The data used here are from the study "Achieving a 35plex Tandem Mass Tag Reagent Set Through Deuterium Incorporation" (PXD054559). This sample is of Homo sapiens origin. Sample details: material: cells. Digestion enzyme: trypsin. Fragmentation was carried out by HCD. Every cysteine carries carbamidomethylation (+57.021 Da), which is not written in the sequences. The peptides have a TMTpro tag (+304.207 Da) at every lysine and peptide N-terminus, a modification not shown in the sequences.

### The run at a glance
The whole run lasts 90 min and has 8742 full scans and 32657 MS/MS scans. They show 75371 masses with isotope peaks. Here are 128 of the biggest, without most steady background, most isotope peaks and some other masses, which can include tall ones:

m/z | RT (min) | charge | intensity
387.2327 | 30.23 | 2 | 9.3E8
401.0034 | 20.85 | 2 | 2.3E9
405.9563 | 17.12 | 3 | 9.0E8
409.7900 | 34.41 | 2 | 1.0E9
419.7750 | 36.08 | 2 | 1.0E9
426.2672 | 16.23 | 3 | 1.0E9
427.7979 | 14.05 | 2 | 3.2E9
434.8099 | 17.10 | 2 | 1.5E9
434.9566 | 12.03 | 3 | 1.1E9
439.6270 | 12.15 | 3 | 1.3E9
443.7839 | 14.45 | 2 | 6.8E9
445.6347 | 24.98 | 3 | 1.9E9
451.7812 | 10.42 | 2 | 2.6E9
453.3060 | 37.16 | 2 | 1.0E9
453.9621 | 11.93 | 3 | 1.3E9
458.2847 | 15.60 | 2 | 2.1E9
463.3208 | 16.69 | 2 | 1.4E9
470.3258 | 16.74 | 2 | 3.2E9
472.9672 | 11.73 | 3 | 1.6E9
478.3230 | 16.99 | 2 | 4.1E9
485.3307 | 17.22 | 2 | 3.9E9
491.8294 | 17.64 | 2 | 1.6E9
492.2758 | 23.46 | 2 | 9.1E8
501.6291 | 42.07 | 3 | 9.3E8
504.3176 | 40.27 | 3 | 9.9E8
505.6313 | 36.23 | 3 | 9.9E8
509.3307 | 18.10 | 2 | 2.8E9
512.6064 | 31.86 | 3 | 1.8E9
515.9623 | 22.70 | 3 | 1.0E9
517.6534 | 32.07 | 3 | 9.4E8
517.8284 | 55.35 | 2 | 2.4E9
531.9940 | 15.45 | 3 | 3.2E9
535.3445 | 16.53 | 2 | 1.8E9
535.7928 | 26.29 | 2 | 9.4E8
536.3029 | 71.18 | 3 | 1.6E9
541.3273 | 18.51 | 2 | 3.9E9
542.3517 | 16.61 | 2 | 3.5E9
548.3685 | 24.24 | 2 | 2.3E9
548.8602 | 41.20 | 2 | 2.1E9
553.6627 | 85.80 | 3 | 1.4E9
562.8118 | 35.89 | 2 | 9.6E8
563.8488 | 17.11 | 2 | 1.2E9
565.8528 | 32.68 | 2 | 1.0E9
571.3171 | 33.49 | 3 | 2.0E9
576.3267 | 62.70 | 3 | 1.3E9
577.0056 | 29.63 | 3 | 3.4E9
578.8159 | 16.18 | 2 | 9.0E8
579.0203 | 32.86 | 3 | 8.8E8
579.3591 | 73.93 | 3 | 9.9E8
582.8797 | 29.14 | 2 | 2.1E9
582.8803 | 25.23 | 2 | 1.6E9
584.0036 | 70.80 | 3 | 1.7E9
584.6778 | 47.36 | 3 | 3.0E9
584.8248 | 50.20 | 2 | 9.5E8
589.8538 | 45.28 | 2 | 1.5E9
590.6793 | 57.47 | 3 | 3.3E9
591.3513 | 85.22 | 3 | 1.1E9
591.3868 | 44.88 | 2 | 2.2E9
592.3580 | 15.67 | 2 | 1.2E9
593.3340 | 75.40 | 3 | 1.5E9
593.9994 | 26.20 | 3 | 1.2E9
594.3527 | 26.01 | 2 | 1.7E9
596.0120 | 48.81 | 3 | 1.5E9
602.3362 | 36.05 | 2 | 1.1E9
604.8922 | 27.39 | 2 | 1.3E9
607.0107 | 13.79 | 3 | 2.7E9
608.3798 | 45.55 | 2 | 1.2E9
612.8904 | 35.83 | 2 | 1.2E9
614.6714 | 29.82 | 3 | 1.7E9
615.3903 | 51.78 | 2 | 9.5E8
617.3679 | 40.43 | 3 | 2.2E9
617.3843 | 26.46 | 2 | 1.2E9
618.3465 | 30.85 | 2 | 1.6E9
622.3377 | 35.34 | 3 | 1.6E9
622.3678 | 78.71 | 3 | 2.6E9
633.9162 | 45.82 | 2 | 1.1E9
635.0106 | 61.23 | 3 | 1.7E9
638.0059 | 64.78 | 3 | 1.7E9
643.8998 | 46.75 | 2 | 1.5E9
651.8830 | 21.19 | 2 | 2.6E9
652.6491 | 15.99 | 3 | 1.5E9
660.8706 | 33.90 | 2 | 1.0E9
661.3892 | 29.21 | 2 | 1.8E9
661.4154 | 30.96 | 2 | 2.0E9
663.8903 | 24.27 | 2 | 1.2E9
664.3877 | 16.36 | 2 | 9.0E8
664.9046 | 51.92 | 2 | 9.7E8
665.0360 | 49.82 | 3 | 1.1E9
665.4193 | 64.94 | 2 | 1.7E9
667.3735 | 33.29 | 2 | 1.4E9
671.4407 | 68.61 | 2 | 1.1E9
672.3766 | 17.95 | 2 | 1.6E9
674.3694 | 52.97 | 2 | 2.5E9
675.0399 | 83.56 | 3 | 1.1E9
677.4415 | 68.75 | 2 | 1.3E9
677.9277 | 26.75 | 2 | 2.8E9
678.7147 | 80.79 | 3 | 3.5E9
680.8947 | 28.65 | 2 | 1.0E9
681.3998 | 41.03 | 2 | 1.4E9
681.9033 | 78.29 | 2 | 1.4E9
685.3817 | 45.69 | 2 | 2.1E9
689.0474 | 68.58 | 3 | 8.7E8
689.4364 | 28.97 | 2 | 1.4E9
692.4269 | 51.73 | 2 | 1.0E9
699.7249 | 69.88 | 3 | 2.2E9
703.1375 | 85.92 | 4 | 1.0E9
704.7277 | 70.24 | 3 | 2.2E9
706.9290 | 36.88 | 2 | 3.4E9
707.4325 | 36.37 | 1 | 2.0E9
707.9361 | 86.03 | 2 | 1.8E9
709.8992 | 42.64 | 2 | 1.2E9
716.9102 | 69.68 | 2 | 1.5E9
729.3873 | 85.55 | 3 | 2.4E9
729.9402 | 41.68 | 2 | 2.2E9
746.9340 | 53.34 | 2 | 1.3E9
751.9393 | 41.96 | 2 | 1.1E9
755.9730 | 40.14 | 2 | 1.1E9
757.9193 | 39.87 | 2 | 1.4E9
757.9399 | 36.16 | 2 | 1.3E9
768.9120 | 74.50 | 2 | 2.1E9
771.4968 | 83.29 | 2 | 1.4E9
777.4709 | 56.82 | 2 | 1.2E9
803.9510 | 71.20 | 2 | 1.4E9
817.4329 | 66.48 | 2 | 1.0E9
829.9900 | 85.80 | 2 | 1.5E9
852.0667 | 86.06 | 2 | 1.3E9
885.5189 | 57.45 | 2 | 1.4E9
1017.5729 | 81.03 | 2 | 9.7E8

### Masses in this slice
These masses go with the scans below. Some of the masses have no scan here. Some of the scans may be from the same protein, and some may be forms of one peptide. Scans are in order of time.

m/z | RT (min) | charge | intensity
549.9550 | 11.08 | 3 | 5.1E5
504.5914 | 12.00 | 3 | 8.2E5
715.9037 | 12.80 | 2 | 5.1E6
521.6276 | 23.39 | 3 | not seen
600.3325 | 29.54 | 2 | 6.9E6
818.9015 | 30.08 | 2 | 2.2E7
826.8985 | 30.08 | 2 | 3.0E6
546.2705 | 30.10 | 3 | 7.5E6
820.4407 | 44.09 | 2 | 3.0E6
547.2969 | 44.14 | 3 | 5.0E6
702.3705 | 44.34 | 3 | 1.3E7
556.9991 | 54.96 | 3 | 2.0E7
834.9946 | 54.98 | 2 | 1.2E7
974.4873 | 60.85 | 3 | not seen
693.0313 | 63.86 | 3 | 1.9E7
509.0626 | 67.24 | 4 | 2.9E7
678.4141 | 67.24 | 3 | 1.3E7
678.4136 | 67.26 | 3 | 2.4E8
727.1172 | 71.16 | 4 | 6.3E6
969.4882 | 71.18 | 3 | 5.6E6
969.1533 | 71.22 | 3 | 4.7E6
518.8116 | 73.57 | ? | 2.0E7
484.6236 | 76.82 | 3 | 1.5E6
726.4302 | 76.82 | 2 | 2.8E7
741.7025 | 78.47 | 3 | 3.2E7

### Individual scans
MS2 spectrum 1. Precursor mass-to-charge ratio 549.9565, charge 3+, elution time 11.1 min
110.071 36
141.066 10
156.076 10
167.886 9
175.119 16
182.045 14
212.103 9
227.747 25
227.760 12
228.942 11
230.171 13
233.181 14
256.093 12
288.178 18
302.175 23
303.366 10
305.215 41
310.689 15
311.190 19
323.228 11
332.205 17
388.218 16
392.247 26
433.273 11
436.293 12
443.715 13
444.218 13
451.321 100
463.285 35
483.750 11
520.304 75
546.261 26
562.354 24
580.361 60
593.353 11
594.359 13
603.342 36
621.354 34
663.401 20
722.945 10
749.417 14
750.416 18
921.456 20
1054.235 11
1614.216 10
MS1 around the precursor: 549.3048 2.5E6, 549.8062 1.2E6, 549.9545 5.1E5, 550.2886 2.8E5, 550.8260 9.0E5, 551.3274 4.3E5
Proposed peptides:
1. SAGTQGDM(ox)EK	near certain
Protein: Neuralized-like protein 4 (NEURL4, Q96JN8)
Ion assignments: 305.22 (tag ion) | 392.25 (b1) | 451.32 (y1) | 463.29 (b2) | 520.30 (b3) | 562.35 (y2-H2O) | 580.36 (y2) | 603.34 (b4-H2O) | 621.35 (b4) | 663.40 (y3-CH4SO) | 749.42 (b5) | 921.46 (b7)

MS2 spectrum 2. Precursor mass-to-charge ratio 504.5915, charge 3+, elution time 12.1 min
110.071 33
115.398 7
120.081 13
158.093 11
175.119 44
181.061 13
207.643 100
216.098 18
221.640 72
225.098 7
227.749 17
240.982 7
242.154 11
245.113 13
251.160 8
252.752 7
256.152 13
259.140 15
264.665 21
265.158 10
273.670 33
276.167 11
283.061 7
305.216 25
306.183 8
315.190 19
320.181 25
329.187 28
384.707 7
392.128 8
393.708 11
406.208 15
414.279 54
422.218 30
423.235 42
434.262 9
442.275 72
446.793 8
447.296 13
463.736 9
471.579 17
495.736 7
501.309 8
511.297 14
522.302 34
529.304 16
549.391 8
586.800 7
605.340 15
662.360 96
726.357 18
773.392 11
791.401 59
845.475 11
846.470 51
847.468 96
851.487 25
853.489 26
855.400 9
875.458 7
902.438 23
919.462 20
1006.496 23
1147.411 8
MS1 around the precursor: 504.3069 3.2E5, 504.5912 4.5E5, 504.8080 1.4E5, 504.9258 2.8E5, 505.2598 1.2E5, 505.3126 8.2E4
Proposed peptides:
1. HSQEGM(ox)VFTR	near certain
Protein: Putative RNA polymerase II subunit B1 CTD phosphatase RPAP2 (RPAP2, Q8IXW5)
Ion assignments: 110.07 (imm H) | 120.08 (imm F) | 158.09 (y1-NH3) | 175.12 (y1) | 216.10 (internal-SQ) | 221.64 (b1^2) | 256.15 (b2-H2O^2) | 259.14 (y2-NH3) | 265.16 (b2^2) | 276.17 (y2) | 305.22 (tag ion) | 320.18 (b3-H2O^2) | 329.19 (b3^2) | 384.71 (b4-H2O^2) | 393.71 (b4^2) | 406.21 (y3-NH3) | 414.28 (a1) | 422.22 (b5^2) | 423.24 (y3) | 442.28 (b1) | 495.74 (b6^2) | 501.31 (a2) | 511.30 (b2-H2O) | 522.30 (y4) | 529.30 (b2) | 605.34 (y5-CH4SO) | 662.36 (y6-CH4SO) | 726.36 (y6) | 791.40 (y7-CH4SO) | 855.40 (y7) | 919.46 (y8-CH4SO) | 1006.50 (y9-CH4SO)

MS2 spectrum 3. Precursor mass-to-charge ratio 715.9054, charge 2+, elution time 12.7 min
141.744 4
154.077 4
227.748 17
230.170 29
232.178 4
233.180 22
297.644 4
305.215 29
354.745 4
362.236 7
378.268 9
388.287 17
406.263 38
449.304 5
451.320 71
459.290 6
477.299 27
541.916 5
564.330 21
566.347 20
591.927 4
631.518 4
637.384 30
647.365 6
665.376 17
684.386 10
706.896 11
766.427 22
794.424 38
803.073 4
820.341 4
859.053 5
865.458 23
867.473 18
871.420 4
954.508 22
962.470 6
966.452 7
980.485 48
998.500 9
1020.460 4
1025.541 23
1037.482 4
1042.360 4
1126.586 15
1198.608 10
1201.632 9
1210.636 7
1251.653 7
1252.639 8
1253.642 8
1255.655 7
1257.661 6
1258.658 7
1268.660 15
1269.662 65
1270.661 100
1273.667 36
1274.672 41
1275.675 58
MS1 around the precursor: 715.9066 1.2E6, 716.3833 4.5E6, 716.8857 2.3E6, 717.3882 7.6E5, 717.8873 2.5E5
Proposed peptides:
1. TASTEADK	near certain
Protein: Thimet oligopeptidase (THOP1, P52888)
Ion assignments: 305.22 (tag ion) | 378.27 (a1) | 406.26 (b1) | 449.30 (a2) | 451.32 (y1) | 459.29 (b2-H2O) | 477.30 (b2) | 564.33 (b3) | 566.35 (y2) | 637.38 (y3) | 647.37 (b4-H2O) | 665.38 (b4) | 706.90 (precursor-H2O^2) | 766.43 (y4) | 794.42 (b5) | 865.46 (b6) | 867.47 (y5) | 954.51 (y6) | 962.47 (b7-H2O) | 980.49 (b7) | 1025.54 (y7)

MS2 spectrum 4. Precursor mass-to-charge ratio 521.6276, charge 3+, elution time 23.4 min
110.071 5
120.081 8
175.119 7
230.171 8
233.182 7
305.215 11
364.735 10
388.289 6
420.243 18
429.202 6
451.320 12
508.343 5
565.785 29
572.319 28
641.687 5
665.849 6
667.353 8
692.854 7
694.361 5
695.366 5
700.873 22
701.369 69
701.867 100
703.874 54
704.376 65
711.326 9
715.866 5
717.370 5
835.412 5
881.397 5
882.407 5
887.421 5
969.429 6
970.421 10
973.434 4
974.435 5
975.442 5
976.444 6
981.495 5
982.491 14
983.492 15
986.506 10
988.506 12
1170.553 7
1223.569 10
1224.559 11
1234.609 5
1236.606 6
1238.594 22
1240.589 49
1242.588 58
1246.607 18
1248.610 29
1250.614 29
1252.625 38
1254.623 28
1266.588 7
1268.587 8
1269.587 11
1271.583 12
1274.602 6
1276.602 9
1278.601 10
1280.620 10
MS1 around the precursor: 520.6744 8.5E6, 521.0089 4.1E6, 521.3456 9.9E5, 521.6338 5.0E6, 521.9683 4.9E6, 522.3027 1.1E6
Proposed peptides: none found

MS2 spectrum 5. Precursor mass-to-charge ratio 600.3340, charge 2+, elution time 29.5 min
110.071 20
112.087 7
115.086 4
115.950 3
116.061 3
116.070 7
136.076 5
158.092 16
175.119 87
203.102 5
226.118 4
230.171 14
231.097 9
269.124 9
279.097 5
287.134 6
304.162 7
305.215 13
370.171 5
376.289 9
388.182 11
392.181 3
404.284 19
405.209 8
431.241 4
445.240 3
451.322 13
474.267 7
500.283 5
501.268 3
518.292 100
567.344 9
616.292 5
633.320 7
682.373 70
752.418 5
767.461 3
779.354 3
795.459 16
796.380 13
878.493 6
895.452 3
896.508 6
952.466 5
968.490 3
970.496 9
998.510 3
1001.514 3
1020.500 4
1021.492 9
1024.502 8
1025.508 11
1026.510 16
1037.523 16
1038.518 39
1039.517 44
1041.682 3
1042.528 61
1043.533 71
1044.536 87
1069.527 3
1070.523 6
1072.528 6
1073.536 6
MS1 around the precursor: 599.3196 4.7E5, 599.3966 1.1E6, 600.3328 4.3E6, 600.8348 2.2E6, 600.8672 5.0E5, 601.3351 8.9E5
Proposed peptides:
1. VYDITER	near certain
Protein: Putative RNA polymerase II subunit B1 CTD phosphatase RPAP2 (RPAP2, Q8IXW5)
Ion assignments: 112.09 (imm R-NH3) | 136.08 (imm Y) | 158.09 (y1-NH3) | 175.12 (y1) | 203.10 (internal-TE-CO) | 231.10 (internal-TE) | 279.10 (internal-YD) | 287.13 (y2-NH3) | 304.16 (y2) | 305.22 (tag ion) | 376.29 (a1) | 388.18 (y3-NH3) | 392.18 (internal-YDI) | 404.28 (b1) | 405.21 (y3) | 500.28 (y4-H2O) | 501.27 (y4-NH3) | 518.29 (y4) | 567.34 (b2) | 616.29 (y5-NH3) | 633.32 (y5) | 682.37 (b3) | 767.46 (a4) | 779.35 (y6-NH3) | 795.46 (b4) | 796.38 (y6) | 878.49 (b5-H2O) | 896.51 (b5)

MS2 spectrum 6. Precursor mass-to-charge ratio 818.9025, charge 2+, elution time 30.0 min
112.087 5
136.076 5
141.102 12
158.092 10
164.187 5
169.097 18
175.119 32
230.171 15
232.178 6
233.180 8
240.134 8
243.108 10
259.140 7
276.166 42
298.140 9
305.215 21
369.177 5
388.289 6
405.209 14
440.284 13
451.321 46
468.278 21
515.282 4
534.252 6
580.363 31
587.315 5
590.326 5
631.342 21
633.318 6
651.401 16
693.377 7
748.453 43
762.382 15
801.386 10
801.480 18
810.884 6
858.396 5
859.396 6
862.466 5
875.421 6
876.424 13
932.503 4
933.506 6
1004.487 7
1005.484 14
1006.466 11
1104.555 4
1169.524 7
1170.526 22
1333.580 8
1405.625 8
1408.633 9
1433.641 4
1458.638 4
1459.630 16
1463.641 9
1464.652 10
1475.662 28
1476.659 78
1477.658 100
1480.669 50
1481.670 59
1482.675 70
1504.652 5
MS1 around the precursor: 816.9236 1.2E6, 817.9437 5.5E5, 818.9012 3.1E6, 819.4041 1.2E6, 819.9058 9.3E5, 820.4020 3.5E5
Proposed peptides:
1. YYMNQVEETR	near certain
Protein: Thimet oligopeptidase (THOP1, P52888)
Ion assignments: 112.09 (imm R-NH3) | 136.08 (imm Y) | 158.09 (y1-NH3) | 175.12 (y1) | 259.14 (y2-NH3) | 276.17 (y2) | 305.22 (tag ion) | 405.21 (y3) | 440.28 (a1) | 468.28 (b1) | 534.25 (y4) | 631.34 (b2) | 633.32 (y5) | 762.38 (b3) | 858.40 (y7-NH3) | 859.40 (b4-NH3) | 875.42 (y7) | 876.42 (b4) | 1004.49 (b5) | 1006.47 (y8) | 1169.52 (y9)

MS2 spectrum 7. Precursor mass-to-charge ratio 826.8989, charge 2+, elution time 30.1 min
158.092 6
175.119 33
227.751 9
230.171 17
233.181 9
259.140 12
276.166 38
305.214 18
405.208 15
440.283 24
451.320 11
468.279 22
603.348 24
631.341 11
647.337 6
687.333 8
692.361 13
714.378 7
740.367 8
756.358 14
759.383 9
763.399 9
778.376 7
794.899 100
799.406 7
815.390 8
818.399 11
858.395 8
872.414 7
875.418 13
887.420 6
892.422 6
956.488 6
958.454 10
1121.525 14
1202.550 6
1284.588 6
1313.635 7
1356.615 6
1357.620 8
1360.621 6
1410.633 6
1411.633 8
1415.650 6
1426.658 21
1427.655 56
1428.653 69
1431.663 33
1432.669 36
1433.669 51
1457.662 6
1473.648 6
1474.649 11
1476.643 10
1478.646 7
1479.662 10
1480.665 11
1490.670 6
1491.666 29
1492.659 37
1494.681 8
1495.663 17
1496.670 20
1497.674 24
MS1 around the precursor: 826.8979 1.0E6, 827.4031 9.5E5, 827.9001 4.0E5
Relative to scan 6, this peptide measures about 15.99 Da heavier. Recurring here: that scan's b1, b2, y1, y2, y3 and y7. Shifted by that mass: that scan's b3 to 778.38, b4 to 892.42.
Proposed peptides:
1. YYM(ox)NQVEETR	near certain
Protein: Thimet oligopeptidase (THOP1, P52888)
Ion assignments: 158.09 (y1-NH3) | 175.12 (y1) | 259.14 (y2-NH3) | 276.17 (y2) | 305.21 (tag ion) | 405.21 (y3) | 440.28 (a1) | 468.28 (b1) | 603.35 (a2) | 631.34 (b2) | 714.38 (b3-CH4SO) | 778.38 (b3) | 794.90 (precursor-CH4SO^2) | 858.40 (y7-NH3) | 875.42 (y7) | 892.42 (b4) | 958.45 (y8-CH4SO) | 1121.53 (y9-CH4SO) | 1313.64 (b8-CH4SO)

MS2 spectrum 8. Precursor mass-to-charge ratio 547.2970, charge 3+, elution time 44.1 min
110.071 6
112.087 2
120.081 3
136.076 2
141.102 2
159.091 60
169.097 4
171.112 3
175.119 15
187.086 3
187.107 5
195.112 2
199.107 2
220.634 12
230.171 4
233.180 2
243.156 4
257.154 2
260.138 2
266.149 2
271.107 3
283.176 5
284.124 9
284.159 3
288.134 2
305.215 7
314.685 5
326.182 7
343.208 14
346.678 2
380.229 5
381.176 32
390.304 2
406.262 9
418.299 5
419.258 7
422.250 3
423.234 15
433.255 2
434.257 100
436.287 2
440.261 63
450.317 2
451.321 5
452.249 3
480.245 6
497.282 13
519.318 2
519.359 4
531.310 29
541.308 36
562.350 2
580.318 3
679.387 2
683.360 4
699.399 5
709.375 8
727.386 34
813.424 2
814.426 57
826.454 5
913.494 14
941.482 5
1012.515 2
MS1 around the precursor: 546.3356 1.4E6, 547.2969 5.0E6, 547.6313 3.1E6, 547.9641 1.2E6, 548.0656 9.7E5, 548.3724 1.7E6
Proposed peptides:
1. EPPADVWTPPAR	near certain
Protein: E3 ubiquitin/ISG15 ligase TRIM25 (TRIM25, Q14258)
Ion assignments: 112.09 (imm R-NH3) | 141.10 (internal-PA-CO) | 159.09 (imm W) | 169.10 (internal-PA) | 171.11 (internal-TP-CO) | 175.12 (y1) | 195.11 (internal-PP) | 199.11 (internal-TP) | 220.63 (y4^2) | 260.14 (internal-WT-CO) | 266.15 (internal-PPA) | 284.12 (internal-PAD) | 288.13 (internal-WT) | 305.22 (tag ion) | 326.18 (y3-NH3) | 343.21 (y3) | 381.18 (internal-PPAD) | 406.26 (a1) | 422.25 (y4-H2O) | 423.23 (y4-NH3) | 434.26 (b1) | 440.26 (y4) | 480.25 (internal-PPADV) | 531.31 (b2) | 541.31 (y5) | 699.40 (b4) | 709.38 (y6-H2O) | 727.39 (y6) | 814.43 (b5) | 826.45 (y7) | 913.49 (b6) | 941.48 (y8) | 1012.52 (y9)

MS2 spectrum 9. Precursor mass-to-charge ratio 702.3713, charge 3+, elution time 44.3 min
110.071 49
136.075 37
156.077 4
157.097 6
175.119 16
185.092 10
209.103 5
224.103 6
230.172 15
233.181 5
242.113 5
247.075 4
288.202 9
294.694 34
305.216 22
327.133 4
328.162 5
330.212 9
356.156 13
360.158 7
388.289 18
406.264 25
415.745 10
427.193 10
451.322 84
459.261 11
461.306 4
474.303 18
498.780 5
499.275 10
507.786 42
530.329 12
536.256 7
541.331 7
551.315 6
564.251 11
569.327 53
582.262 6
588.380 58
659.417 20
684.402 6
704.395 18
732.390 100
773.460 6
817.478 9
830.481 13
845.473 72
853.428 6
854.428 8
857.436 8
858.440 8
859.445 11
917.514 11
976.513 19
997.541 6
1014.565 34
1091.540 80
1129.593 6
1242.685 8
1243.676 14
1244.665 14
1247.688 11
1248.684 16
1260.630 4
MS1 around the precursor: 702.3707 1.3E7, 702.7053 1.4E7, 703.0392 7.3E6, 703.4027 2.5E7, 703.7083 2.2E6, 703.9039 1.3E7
Proposed peptides:
1. TYYLMDPSGNAHK	near certain
Protein: 3-phosphoinositide-dependent protein kinase 1 (PDPK1, O15530)
Ion assignments: 110.07 (imm H) | 136.08 (imm Y) | 157.10 (internal-PS-CO) | 185.09 (internal-PS) | 209.10 (internal-AH) | 224.10 (internal-PSG-H2O) | 242.11 (internal-PSG) | 247.08 (internal-MD) | 294.69 (y2^2) | 305.22 (tag ion) | 327.13 (internal-YY) | 330.21 (y3^2) | 356.16 (internal-PSGN) | 360.16 (internal-LMD) | 406.26 (b1) | 415.75 (y5^2) | 427.19 (internal-PSGNA) | 451.32 (y1) | 459.26 (y6^2) | 498.78 (y7-H2O^2) | 499.28 (y7-NH3^2) | 507.79 (y7^2) | 541.33 (a2) | 551.32 (b2-H2O) | 564.25 (internal-PSGNAH) | 569.33 (b2) | 588.38 (y2) | 659.42 (y3) | 704.40 (a3) | 732.39 (b3) | 773.46 (y4) | 817.48 (a4) | 830.48 (y5) | 845.47 (b4) | 917.51 (y6) | 976.51 (b5) | 997.54 (y7-NH3) | 1014.57 (y7) | 1091.54 (b6) | 1129.59 (y8) | 1260.63 (y9)

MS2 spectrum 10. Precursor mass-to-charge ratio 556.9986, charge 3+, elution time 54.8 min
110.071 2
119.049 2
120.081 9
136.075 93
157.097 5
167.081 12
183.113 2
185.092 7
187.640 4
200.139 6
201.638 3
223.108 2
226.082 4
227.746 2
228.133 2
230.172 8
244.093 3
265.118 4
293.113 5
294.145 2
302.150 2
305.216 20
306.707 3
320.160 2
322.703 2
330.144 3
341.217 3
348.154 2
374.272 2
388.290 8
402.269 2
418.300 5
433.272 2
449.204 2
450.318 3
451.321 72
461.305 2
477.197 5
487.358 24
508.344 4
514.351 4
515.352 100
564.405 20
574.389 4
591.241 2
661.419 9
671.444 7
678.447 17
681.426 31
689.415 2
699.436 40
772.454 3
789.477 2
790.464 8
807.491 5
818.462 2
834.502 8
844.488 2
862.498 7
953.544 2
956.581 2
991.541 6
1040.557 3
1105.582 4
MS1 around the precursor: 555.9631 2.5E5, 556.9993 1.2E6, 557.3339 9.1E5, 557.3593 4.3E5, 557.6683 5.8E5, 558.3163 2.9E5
Proposed peptides:
1. PLPSYENLK	near certain
Protein: Putative RNA polymerase II subunit B1 CTD phosphatase RPAP2 (RPAP2, Q8IXW5)
Ion assignments: 136.08 (imm Y) | 157.10 (internal-PS-CO) | 167.08 (internal-PS-H2O) | 185.09 (internal-PS) | 200.14 (internal-NL-CO) | 226.08 (internal-EN-H2O) | 228.13 (internal-NL) | 244.09 (internal-EN) | 265.12 (internal-YE-CO) | 293.11 (internal-YE) | 305.22 (tag ion) | 330.14 (internal-PSY-H2O) | 348.15 (internal-PSY) | 374.27 (a1) | 402.27 (b1) | 451.32 (y1) | 477.20 (internal-PSYE) | 487.36 (a2) | 515.35 (b2) | 564.41 (y2) | 591.24 (internal-PSYEN) | 661.42 (y3-NH3) | 671.44 (a4) | 678.45 (y3) | 681.43 (b4-H2O) | 699.44 (b4) | 789.48 (y4-H2O) | 790.46 (y4-NH3) | 807.49 (y4) | 834.50 (a5) | 844.49 (b5-H2O) | 862.50 (b5) | 991.54 (b6) | 1040.56 (y6-NH3) | 1105.58 (b7)

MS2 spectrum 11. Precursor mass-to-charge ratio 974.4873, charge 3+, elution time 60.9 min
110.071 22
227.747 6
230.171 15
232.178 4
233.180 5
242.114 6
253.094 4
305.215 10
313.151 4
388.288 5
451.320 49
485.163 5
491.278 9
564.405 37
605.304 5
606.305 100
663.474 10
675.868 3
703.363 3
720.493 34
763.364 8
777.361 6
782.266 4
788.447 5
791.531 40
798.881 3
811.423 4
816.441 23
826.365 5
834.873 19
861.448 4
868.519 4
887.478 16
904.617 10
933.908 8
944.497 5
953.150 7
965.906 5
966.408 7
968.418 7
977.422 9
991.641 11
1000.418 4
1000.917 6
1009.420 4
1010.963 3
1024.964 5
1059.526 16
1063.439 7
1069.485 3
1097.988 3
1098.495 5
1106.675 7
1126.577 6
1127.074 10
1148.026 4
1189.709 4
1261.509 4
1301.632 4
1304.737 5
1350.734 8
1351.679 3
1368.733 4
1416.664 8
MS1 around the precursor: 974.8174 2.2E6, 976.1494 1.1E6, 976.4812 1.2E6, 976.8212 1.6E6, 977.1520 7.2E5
Proposed peptides:
1. GEDPLAGDQNDHDM(ox)DSIAGVLK	near certain
Protein: SLIT-ROBO Rho GTPase-activating protein 2 (SRGAP2, O75044)
Ion assignments: 110.07 (imm H) | 253.09 (internal-DH) | 305.22 (tag ion) | 451.32 (y1) | 491.28 (b2) | 564.41 (y2) | 606.31 (b3) | 663.47 (y3) | 675.87 (y10-H2O^2) | 703.36 (b4) | 720.49 (y4) | 777.36 (b12^2) | 788.45 (a5) | 791.53 (y5) | 816.44 (b5) | 826.37 (b13-NH3^2) | 834.87 (b13^2) | 887.48 (b6) | 904.62 (y6) | 944.50 (b7) | 953.15 (precursor-CH4SO^3) | 965.91 (b15^2) | 966.41 (b15^2 isotope) | 991.64 (y7) | 1000.42 (b16-H2O^2) | 1000.92 (b16-NH3^2) | 1009.42 (b16^2) | 1059.53 (b8) | 1106.68 (y8) | 1189.71 (y9-CH4SO) | 1301.63 (b10) | 1304.74 (y10-CH4SO) | 1350.73 (y10-H2O) | 1368.73 (y10) | 1416.66 (b11)

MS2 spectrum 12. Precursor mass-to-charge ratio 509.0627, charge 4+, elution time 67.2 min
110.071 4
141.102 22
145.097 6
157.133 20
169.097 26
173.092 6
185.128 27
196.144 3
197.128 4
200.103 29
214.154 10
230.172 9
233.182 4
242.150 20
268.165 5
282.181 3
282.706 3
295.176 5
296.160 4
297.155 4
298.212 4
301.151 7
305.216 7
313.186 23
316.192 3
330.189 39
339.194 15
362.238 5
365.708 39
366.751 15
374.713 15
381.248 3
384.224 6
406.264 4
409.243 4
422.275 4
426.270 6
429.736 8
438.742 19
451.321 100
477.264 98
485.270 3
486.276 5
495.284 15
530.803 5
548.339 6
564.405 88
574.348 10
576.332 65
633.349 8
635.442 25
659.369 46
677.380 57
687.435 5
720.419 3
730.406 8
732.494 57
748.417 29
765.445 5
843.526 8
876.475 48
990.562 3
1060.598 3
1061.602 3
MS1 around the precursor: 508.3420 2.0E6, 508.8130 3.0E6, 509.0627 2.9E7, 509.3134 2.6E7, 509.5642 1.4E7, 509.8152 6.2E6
Proposed peptides:
1. GDVTAQIALQPALK	near certain
Protein: Superoxide dismutase [Mn], mitochondrial (SOD2, P04179)
Ion assignments: 141.10 (internal-PA-CO) | 145.10 (internal-TA-CO) | 157.13 (internal-IA-CO) | 169.10 (internal-PA) | 173.09 (internal-TA) | 185.13 (internal-IA) | 200.10 (internal-AQ) | 214.15 (internal-QI-CO) | 242.15 (internal-QI) | 282.18 (internal-PAL) | 282.71 (y2^2) | 297.16 (internal-QPA) | 298.21 (internal-IAL) | 301.15 (internal-TAQ) | 305.22 (tag ion) | 313.19 (internal-AQI) | 362.24 (b1) | 366.75 (y4^2) | 384.22 (internal-AQIA) | 426.27 (internal-QIAL) | 451.32 (y1) | 477.26 (b2) | 548.34 (a3) | 564.41 (y2) | 576.33 (b3) | 635.44 (y3) | 659.37 (b4-H2O) | 677.38 (b4) | 720.42 (a5) | 730.41 (b5-H2O) | 732.49 (y4) | 748.42 (b5) | 843.53 (y5-NH3) | 876.48 (b6) | 1060.60 (b8) | 1061.60 (b8 isotope)

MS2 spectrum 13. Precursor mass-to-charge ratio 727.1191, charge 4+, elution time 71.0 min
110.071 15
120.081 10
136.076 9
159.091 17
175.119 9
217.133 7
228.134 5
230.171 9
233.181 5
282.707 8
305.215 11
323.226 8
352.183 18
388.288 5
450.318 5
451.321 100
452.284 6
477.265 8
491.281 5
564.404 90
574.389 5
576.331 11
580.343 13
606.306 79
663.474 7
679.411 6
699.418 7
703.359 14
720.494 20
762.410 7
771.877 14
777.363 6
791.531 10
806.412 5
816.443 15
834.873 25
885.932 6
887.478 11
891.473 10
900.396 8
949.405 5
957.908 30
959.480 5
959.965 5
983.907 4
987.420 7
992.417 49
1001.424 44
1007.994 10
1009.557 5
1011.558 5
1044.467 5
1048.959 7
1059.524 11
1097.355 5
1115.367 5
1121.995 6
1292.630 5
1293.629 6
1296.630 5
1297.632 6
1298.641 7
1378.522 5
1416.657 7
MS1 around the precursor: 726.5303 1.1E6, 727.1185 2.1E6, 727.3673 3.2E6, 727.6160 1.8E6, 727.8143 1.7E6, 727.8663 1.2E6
Against scan 11, the neutral mass is about 15.99 Da lighter. Recurring here: that scan's b11, b12^2, b13^2, y1, y2, y3, y4 and y5. Shifted by that mass, divided by the ion's charge: that scan's b15^2 to 957.91, b16^2 to 1001.42.
Proposed peptides:
1. GEDPLAGDQNDHDMDSIAGVLK	near certain
Protein: SLIT-ROBO Rho GTPase-activating protein 2 (SRGAP2, O75044)
Ion assignments: 110.07 (imm H) | 228.13 (internal-AGV) | 282.71 (y2^2) | 305.22 (tag ion) | 451.32 (y1) | 491.28 (b2) | 564.40 (y2) | 606.31 (b3) | 663.47 (y3) | 703.36 (b4) | 720.49 (y4) | 777.36 (b12^2) | 791.53 (y5) | 816.44 (b5) | 834.87 (b13^2) | 887.48 (b6) | 900.40 (b14^2) | 957.91 (b15^2) | 992.42 (b16-H2O^2) | 1001.42 (b16^2) | 1048.96 (b17-H2O^2) | 1059.52 (b8) | 1122.00 (b19^2) | 1416.66 (b11)

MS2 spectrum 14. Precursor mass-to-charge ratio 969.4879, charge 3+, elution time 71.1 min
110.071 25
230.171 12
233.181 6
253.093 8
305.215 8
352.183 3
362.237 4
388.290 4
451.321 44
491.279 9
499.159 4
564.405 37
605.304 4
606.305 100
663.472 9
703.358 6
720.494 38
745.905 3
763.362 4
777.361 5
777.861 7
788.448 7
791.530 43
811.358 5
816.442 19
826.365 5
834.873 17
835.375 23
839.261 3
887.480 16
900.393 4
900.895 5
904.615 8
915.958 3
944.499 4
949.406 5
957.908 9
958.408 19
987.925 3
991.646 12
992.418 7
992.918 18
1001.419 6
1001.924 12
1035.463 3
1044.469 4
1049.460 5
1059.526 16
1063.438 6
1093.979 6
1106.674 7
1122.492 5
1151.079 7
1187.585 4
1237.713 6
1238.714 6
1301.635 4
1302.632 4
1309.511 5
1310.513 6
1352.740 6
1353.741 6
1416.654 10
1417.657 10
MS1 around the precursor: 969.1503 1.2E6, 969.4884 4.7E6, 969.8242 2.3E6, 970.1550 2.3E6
Proposed peptides:
1. GEDPLAGDQNDHDMDSIAGVLK as its M+1 isotope	very likely
Protein: SLIT-ROBO Rho GTPase-activating protein 2 (SRGAP2, O75044)
Ion assignments: 110.07 (imm H) | 253.09 (internal-DH) | 305.22 (tag ion) | 362.24 (b1) | 451.32 (y1) | 491.28 (b2) | 499.16 (internal-DHDM) | 564.41 (y2) | 606.31 (b3) | 663.47 (y3) | 703.36 (b4) | 720.49 (y4) | 777.36 (b12^2) | 777.86 (b12^2 isotope) | 788.45 (a5) | 791.53 (y5) | 816.44 (b5) | 826.37 (b13-NH3^2) | 834.87 (b13^2) | 835.38 (b13^2 isotope) | 887.48 (b6) | 900.39 (b14^2) | 900.90 (b14^2 isotope) | 904.62 (y6) | 944.50 (b7) | 957.91 (b15^2) | 958.41 (b15^2 isotope) | 991.65 (y7) | 992.42 (b16-H2O^2) | 992.92 (b16-NH3^2) | 1001.42 (b16^2) | 1001.92 (b16^2 isotope) | 1049.46 (b17-NH3^2) | 1059.53 (b8) | 1106.67 (y8) | 1187.59 (b9) | 1237.71 (y9) | 1238.71 (y9 isotope) | 1301.64 (b10) | 1302.63 (b10 isotope) | 1352.74 (y10) | 1353.74 (y10 isotope) | 1416.65 (b11) | 1417.66 (b11 isotope)

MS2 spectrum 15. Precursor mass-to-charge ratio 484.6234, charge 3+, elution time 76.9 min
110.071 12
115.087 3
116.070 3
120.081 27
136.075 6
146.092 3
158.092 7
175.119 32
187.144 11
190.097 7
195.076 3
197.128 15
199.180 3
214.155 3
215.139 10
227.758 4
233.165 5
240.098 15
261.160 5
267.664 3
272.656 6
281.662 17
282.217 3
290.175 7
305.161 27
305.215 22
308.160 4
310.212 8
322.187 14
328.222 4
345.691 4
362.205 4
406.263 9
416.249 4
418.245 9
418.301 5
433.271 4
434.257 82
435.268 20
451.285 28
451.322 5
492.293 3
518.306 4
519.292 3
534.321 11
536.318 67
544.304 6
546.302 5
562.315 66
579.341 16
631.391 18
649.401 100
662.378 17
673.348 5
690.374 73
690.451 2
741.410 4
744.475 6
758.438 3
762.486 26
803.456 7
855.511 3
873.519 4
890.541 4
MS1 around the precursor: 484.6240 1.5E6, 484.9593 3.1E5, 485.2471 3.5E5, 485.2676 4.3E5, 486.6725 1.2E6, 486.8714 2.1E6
Proposed peptides:
1. EQQILTLFR	near certain
Protein: Endoribonuclease LACTB2 (LACTB2, Q53H82)
Ion assignments: 120.08 (imm F) | 158.09 (y1-NH3) | 175.12 (y1) | 187.14 (internal-LT-CO) | 197.13 (internal-LT-H2O) | 215.14 (internal-LT) | 233.17 (internal-LF-CO) | 261.16 (internal-LF) | 305.16 (y2-NH3) | 305.22 (tag ion) | 310.21 (internal-ILT-H2O) | 322.19 (y2) | 328.22 (internal-ILT) | 362.21 (internal-TLF) | 406.26 (a1) | 418.25 (y3-NH3) | 434.26 (b1) | 435.27 (y3) | 518.31 (y4-H2O) | 519.29 (y4-NH3) | 534.32 (a2) | 536.32 (y4) | 544.30 (b2-H2O) | 562.32 (b2) | 631.39 (y5-H2O) | 649.40 (y5) | 662.38 (a3) | 673.35 (b3-NH3) | 690.37 (b3) | 744.48 (y6-H2O) | 762.49 (y6) | 803.46 (b4) | 873.52 (y7-NH3) | 890.54 (y7)

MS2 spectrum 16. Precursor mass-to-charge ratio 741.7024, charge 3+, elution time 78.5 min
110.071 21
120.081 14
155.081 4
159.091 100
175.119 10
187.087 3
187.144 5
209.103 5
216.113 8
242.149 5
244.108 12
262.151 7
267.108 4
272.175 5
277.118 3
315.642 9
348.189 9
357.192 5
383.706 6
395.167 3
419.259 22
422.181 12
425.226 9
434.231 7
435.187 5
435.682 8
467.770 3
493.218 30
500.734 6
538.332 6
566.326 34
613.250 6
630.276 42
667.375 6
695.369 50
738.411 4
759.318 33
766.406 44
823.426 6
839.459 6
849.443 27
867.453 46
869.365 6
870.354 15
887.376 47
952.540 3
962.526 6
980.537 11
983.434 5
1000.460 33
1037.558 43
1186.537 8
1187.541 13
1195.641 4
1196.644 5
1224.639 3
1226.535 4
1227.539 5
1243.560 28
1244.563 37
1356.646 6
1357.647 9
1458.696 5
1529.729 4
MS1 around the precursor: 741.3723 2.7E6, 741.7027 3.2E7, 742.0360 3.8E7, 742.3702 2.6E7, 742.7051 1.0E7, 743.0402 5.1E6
Proposed peptides:
1. NFEATLGWLQEHACSR	near certain
Protein: Leucine--tRNA ligase, cytoplasmic (LARS1, Q9P2J5)
Ion assignments: 110.07 (imm H) | 120.08 (imm F) | 159.09 (imm W) | 175.12 (y1) | 209.10 (internal-HA) | 216.11 (internal-GW-CO) | 242.15 (internal-LQ) | 244.11 (internal-GW) | 262.15 (y2) | 267.11 (internal-EH) | 277.12 (internal-FE) | 315.64 (y5^2) | 357.19 (internal-LGW) | 395.17 (internal-QEH) | 419.26 (b1) | 422.18 (y3) | 435.19 (y7-H2O^2) | 435.68 (y7-NH3^2) | 493.22 (y4) | 500.73 (y8^2) | 538.33 (a2) | 566.33 (b2) | 613.25 (y5-NH3) | 630.28 (y5) | 667.38 (a3) | 695.37 (b3) | 738.41 (a4) | 759.32 (y6) | 766.41 (b4) | 839.46 (a5) | 849.44 (b5-H2O) | 867.45 (b5) | 869.37 (y7-H2O) | 870.35 (y7-NH3) | 887.38 (y7) | 952.54 (a6) | 962.53 (b6-H2O) | 980.54 (b6) | 983.43 (y8-NH3) | 1000.46 (y8) | 1037.56 (b7) | 1186.54 (y9) | 1226.54 (y10-NH3) | 1227.54 (y10-NH3 isotope) | 1243.56 (y10) | 1244.56 (y10 isotope) | 1356.65 (y11) | 1357.65 (y11 isotope)

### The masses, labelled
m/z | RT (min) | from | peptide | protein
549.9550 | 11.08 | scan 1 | SAGTQGDM(ox)EK | NEURL4
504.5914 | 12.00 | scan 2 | HSQEGM(ox)VFTR | RPAP2
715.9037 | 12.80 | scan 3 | TASTEADK | THOP1
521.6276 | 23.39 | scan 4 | no label | -
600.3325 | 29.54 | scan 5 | VYDITER | RPAP2
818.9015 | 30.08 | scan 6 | YYMNQVEETR | THOP1
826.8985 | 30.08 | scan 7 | YYM(ox)NQVEETR | THOP1
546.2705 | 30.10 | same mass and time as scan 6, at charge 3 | YYMNQVEETR | THOP1
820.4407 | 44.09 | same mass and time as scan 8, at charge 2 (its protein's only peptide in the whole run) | EPPADVWTPPAR | TRIM25 (rests on one peptide)
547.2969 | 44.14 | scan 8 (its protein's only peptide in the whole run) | EPPADVWTPPAR | TRIM25 (rests on one peptide)
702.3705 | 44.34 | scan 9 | TYYLMDPSGNAHK | PDPK1
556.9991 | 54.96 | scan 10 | PLPSYENLK | RPAP2
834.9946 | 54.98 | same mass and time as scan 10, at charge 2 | PLPSYENLK | RPAP2
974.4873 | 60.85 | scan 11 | GEDPLAGDQNDHDM(ox)DSIAGVLK | SRGAP2
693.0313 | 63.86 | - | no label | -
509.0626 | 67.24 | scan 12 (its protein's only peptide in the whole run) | GDVTAQIALQPALK | SOD2 (rests on one peptide)
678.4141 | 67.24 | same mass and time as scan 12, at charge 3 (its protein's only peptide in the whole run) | GDVTAQIALQPALK | SOD2 (rests on one peptide)
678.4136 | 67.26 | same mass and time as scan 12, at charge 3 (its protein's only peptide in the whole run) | GDVTAQIALQPALK | SOD2 (rests on one peptide)
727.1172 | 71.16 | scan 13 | GEDPLAGDQNDHDMDSIAGVLK | SRGAP2
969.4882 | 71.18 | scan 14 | GEDPLAGDQNDHDMDSIAGVLK as its M+1 isotope | SRGAP2
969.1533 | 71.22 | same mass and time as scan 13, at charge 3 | GEDPLAGDQNDHDMDSIAGVLK | SRGAP2
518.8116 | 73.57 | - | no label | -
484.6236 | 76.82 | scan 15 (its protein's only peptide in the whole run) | EQQILTLFR | LACTB2 (rests on one peptide)
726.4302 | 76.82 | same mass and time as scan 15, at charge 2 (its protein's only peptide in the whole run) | EQQILTLFR | LACTB2 (rests on one peptide)
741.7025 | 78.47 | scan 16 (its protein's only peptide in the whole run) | NFEATLGWLQEHACSR | LARS1 (rests on one peptide)

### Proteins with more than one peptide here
- Scans 2, 5 and 10: 3 peptides of Putative RNA polymerase II subunit B1 CTD phosphatase RPAP2 (RPAP2, Q8IXW5). These scans cover residues 126-132, 445-453 and 573-582 of its 612 residues.
- Scans 3, 6 and 7: 2 peptides of Thimet oligopeptidase (THOP1, P52888). These scans cover residues 96-103 and 339-348 of its 689 residues.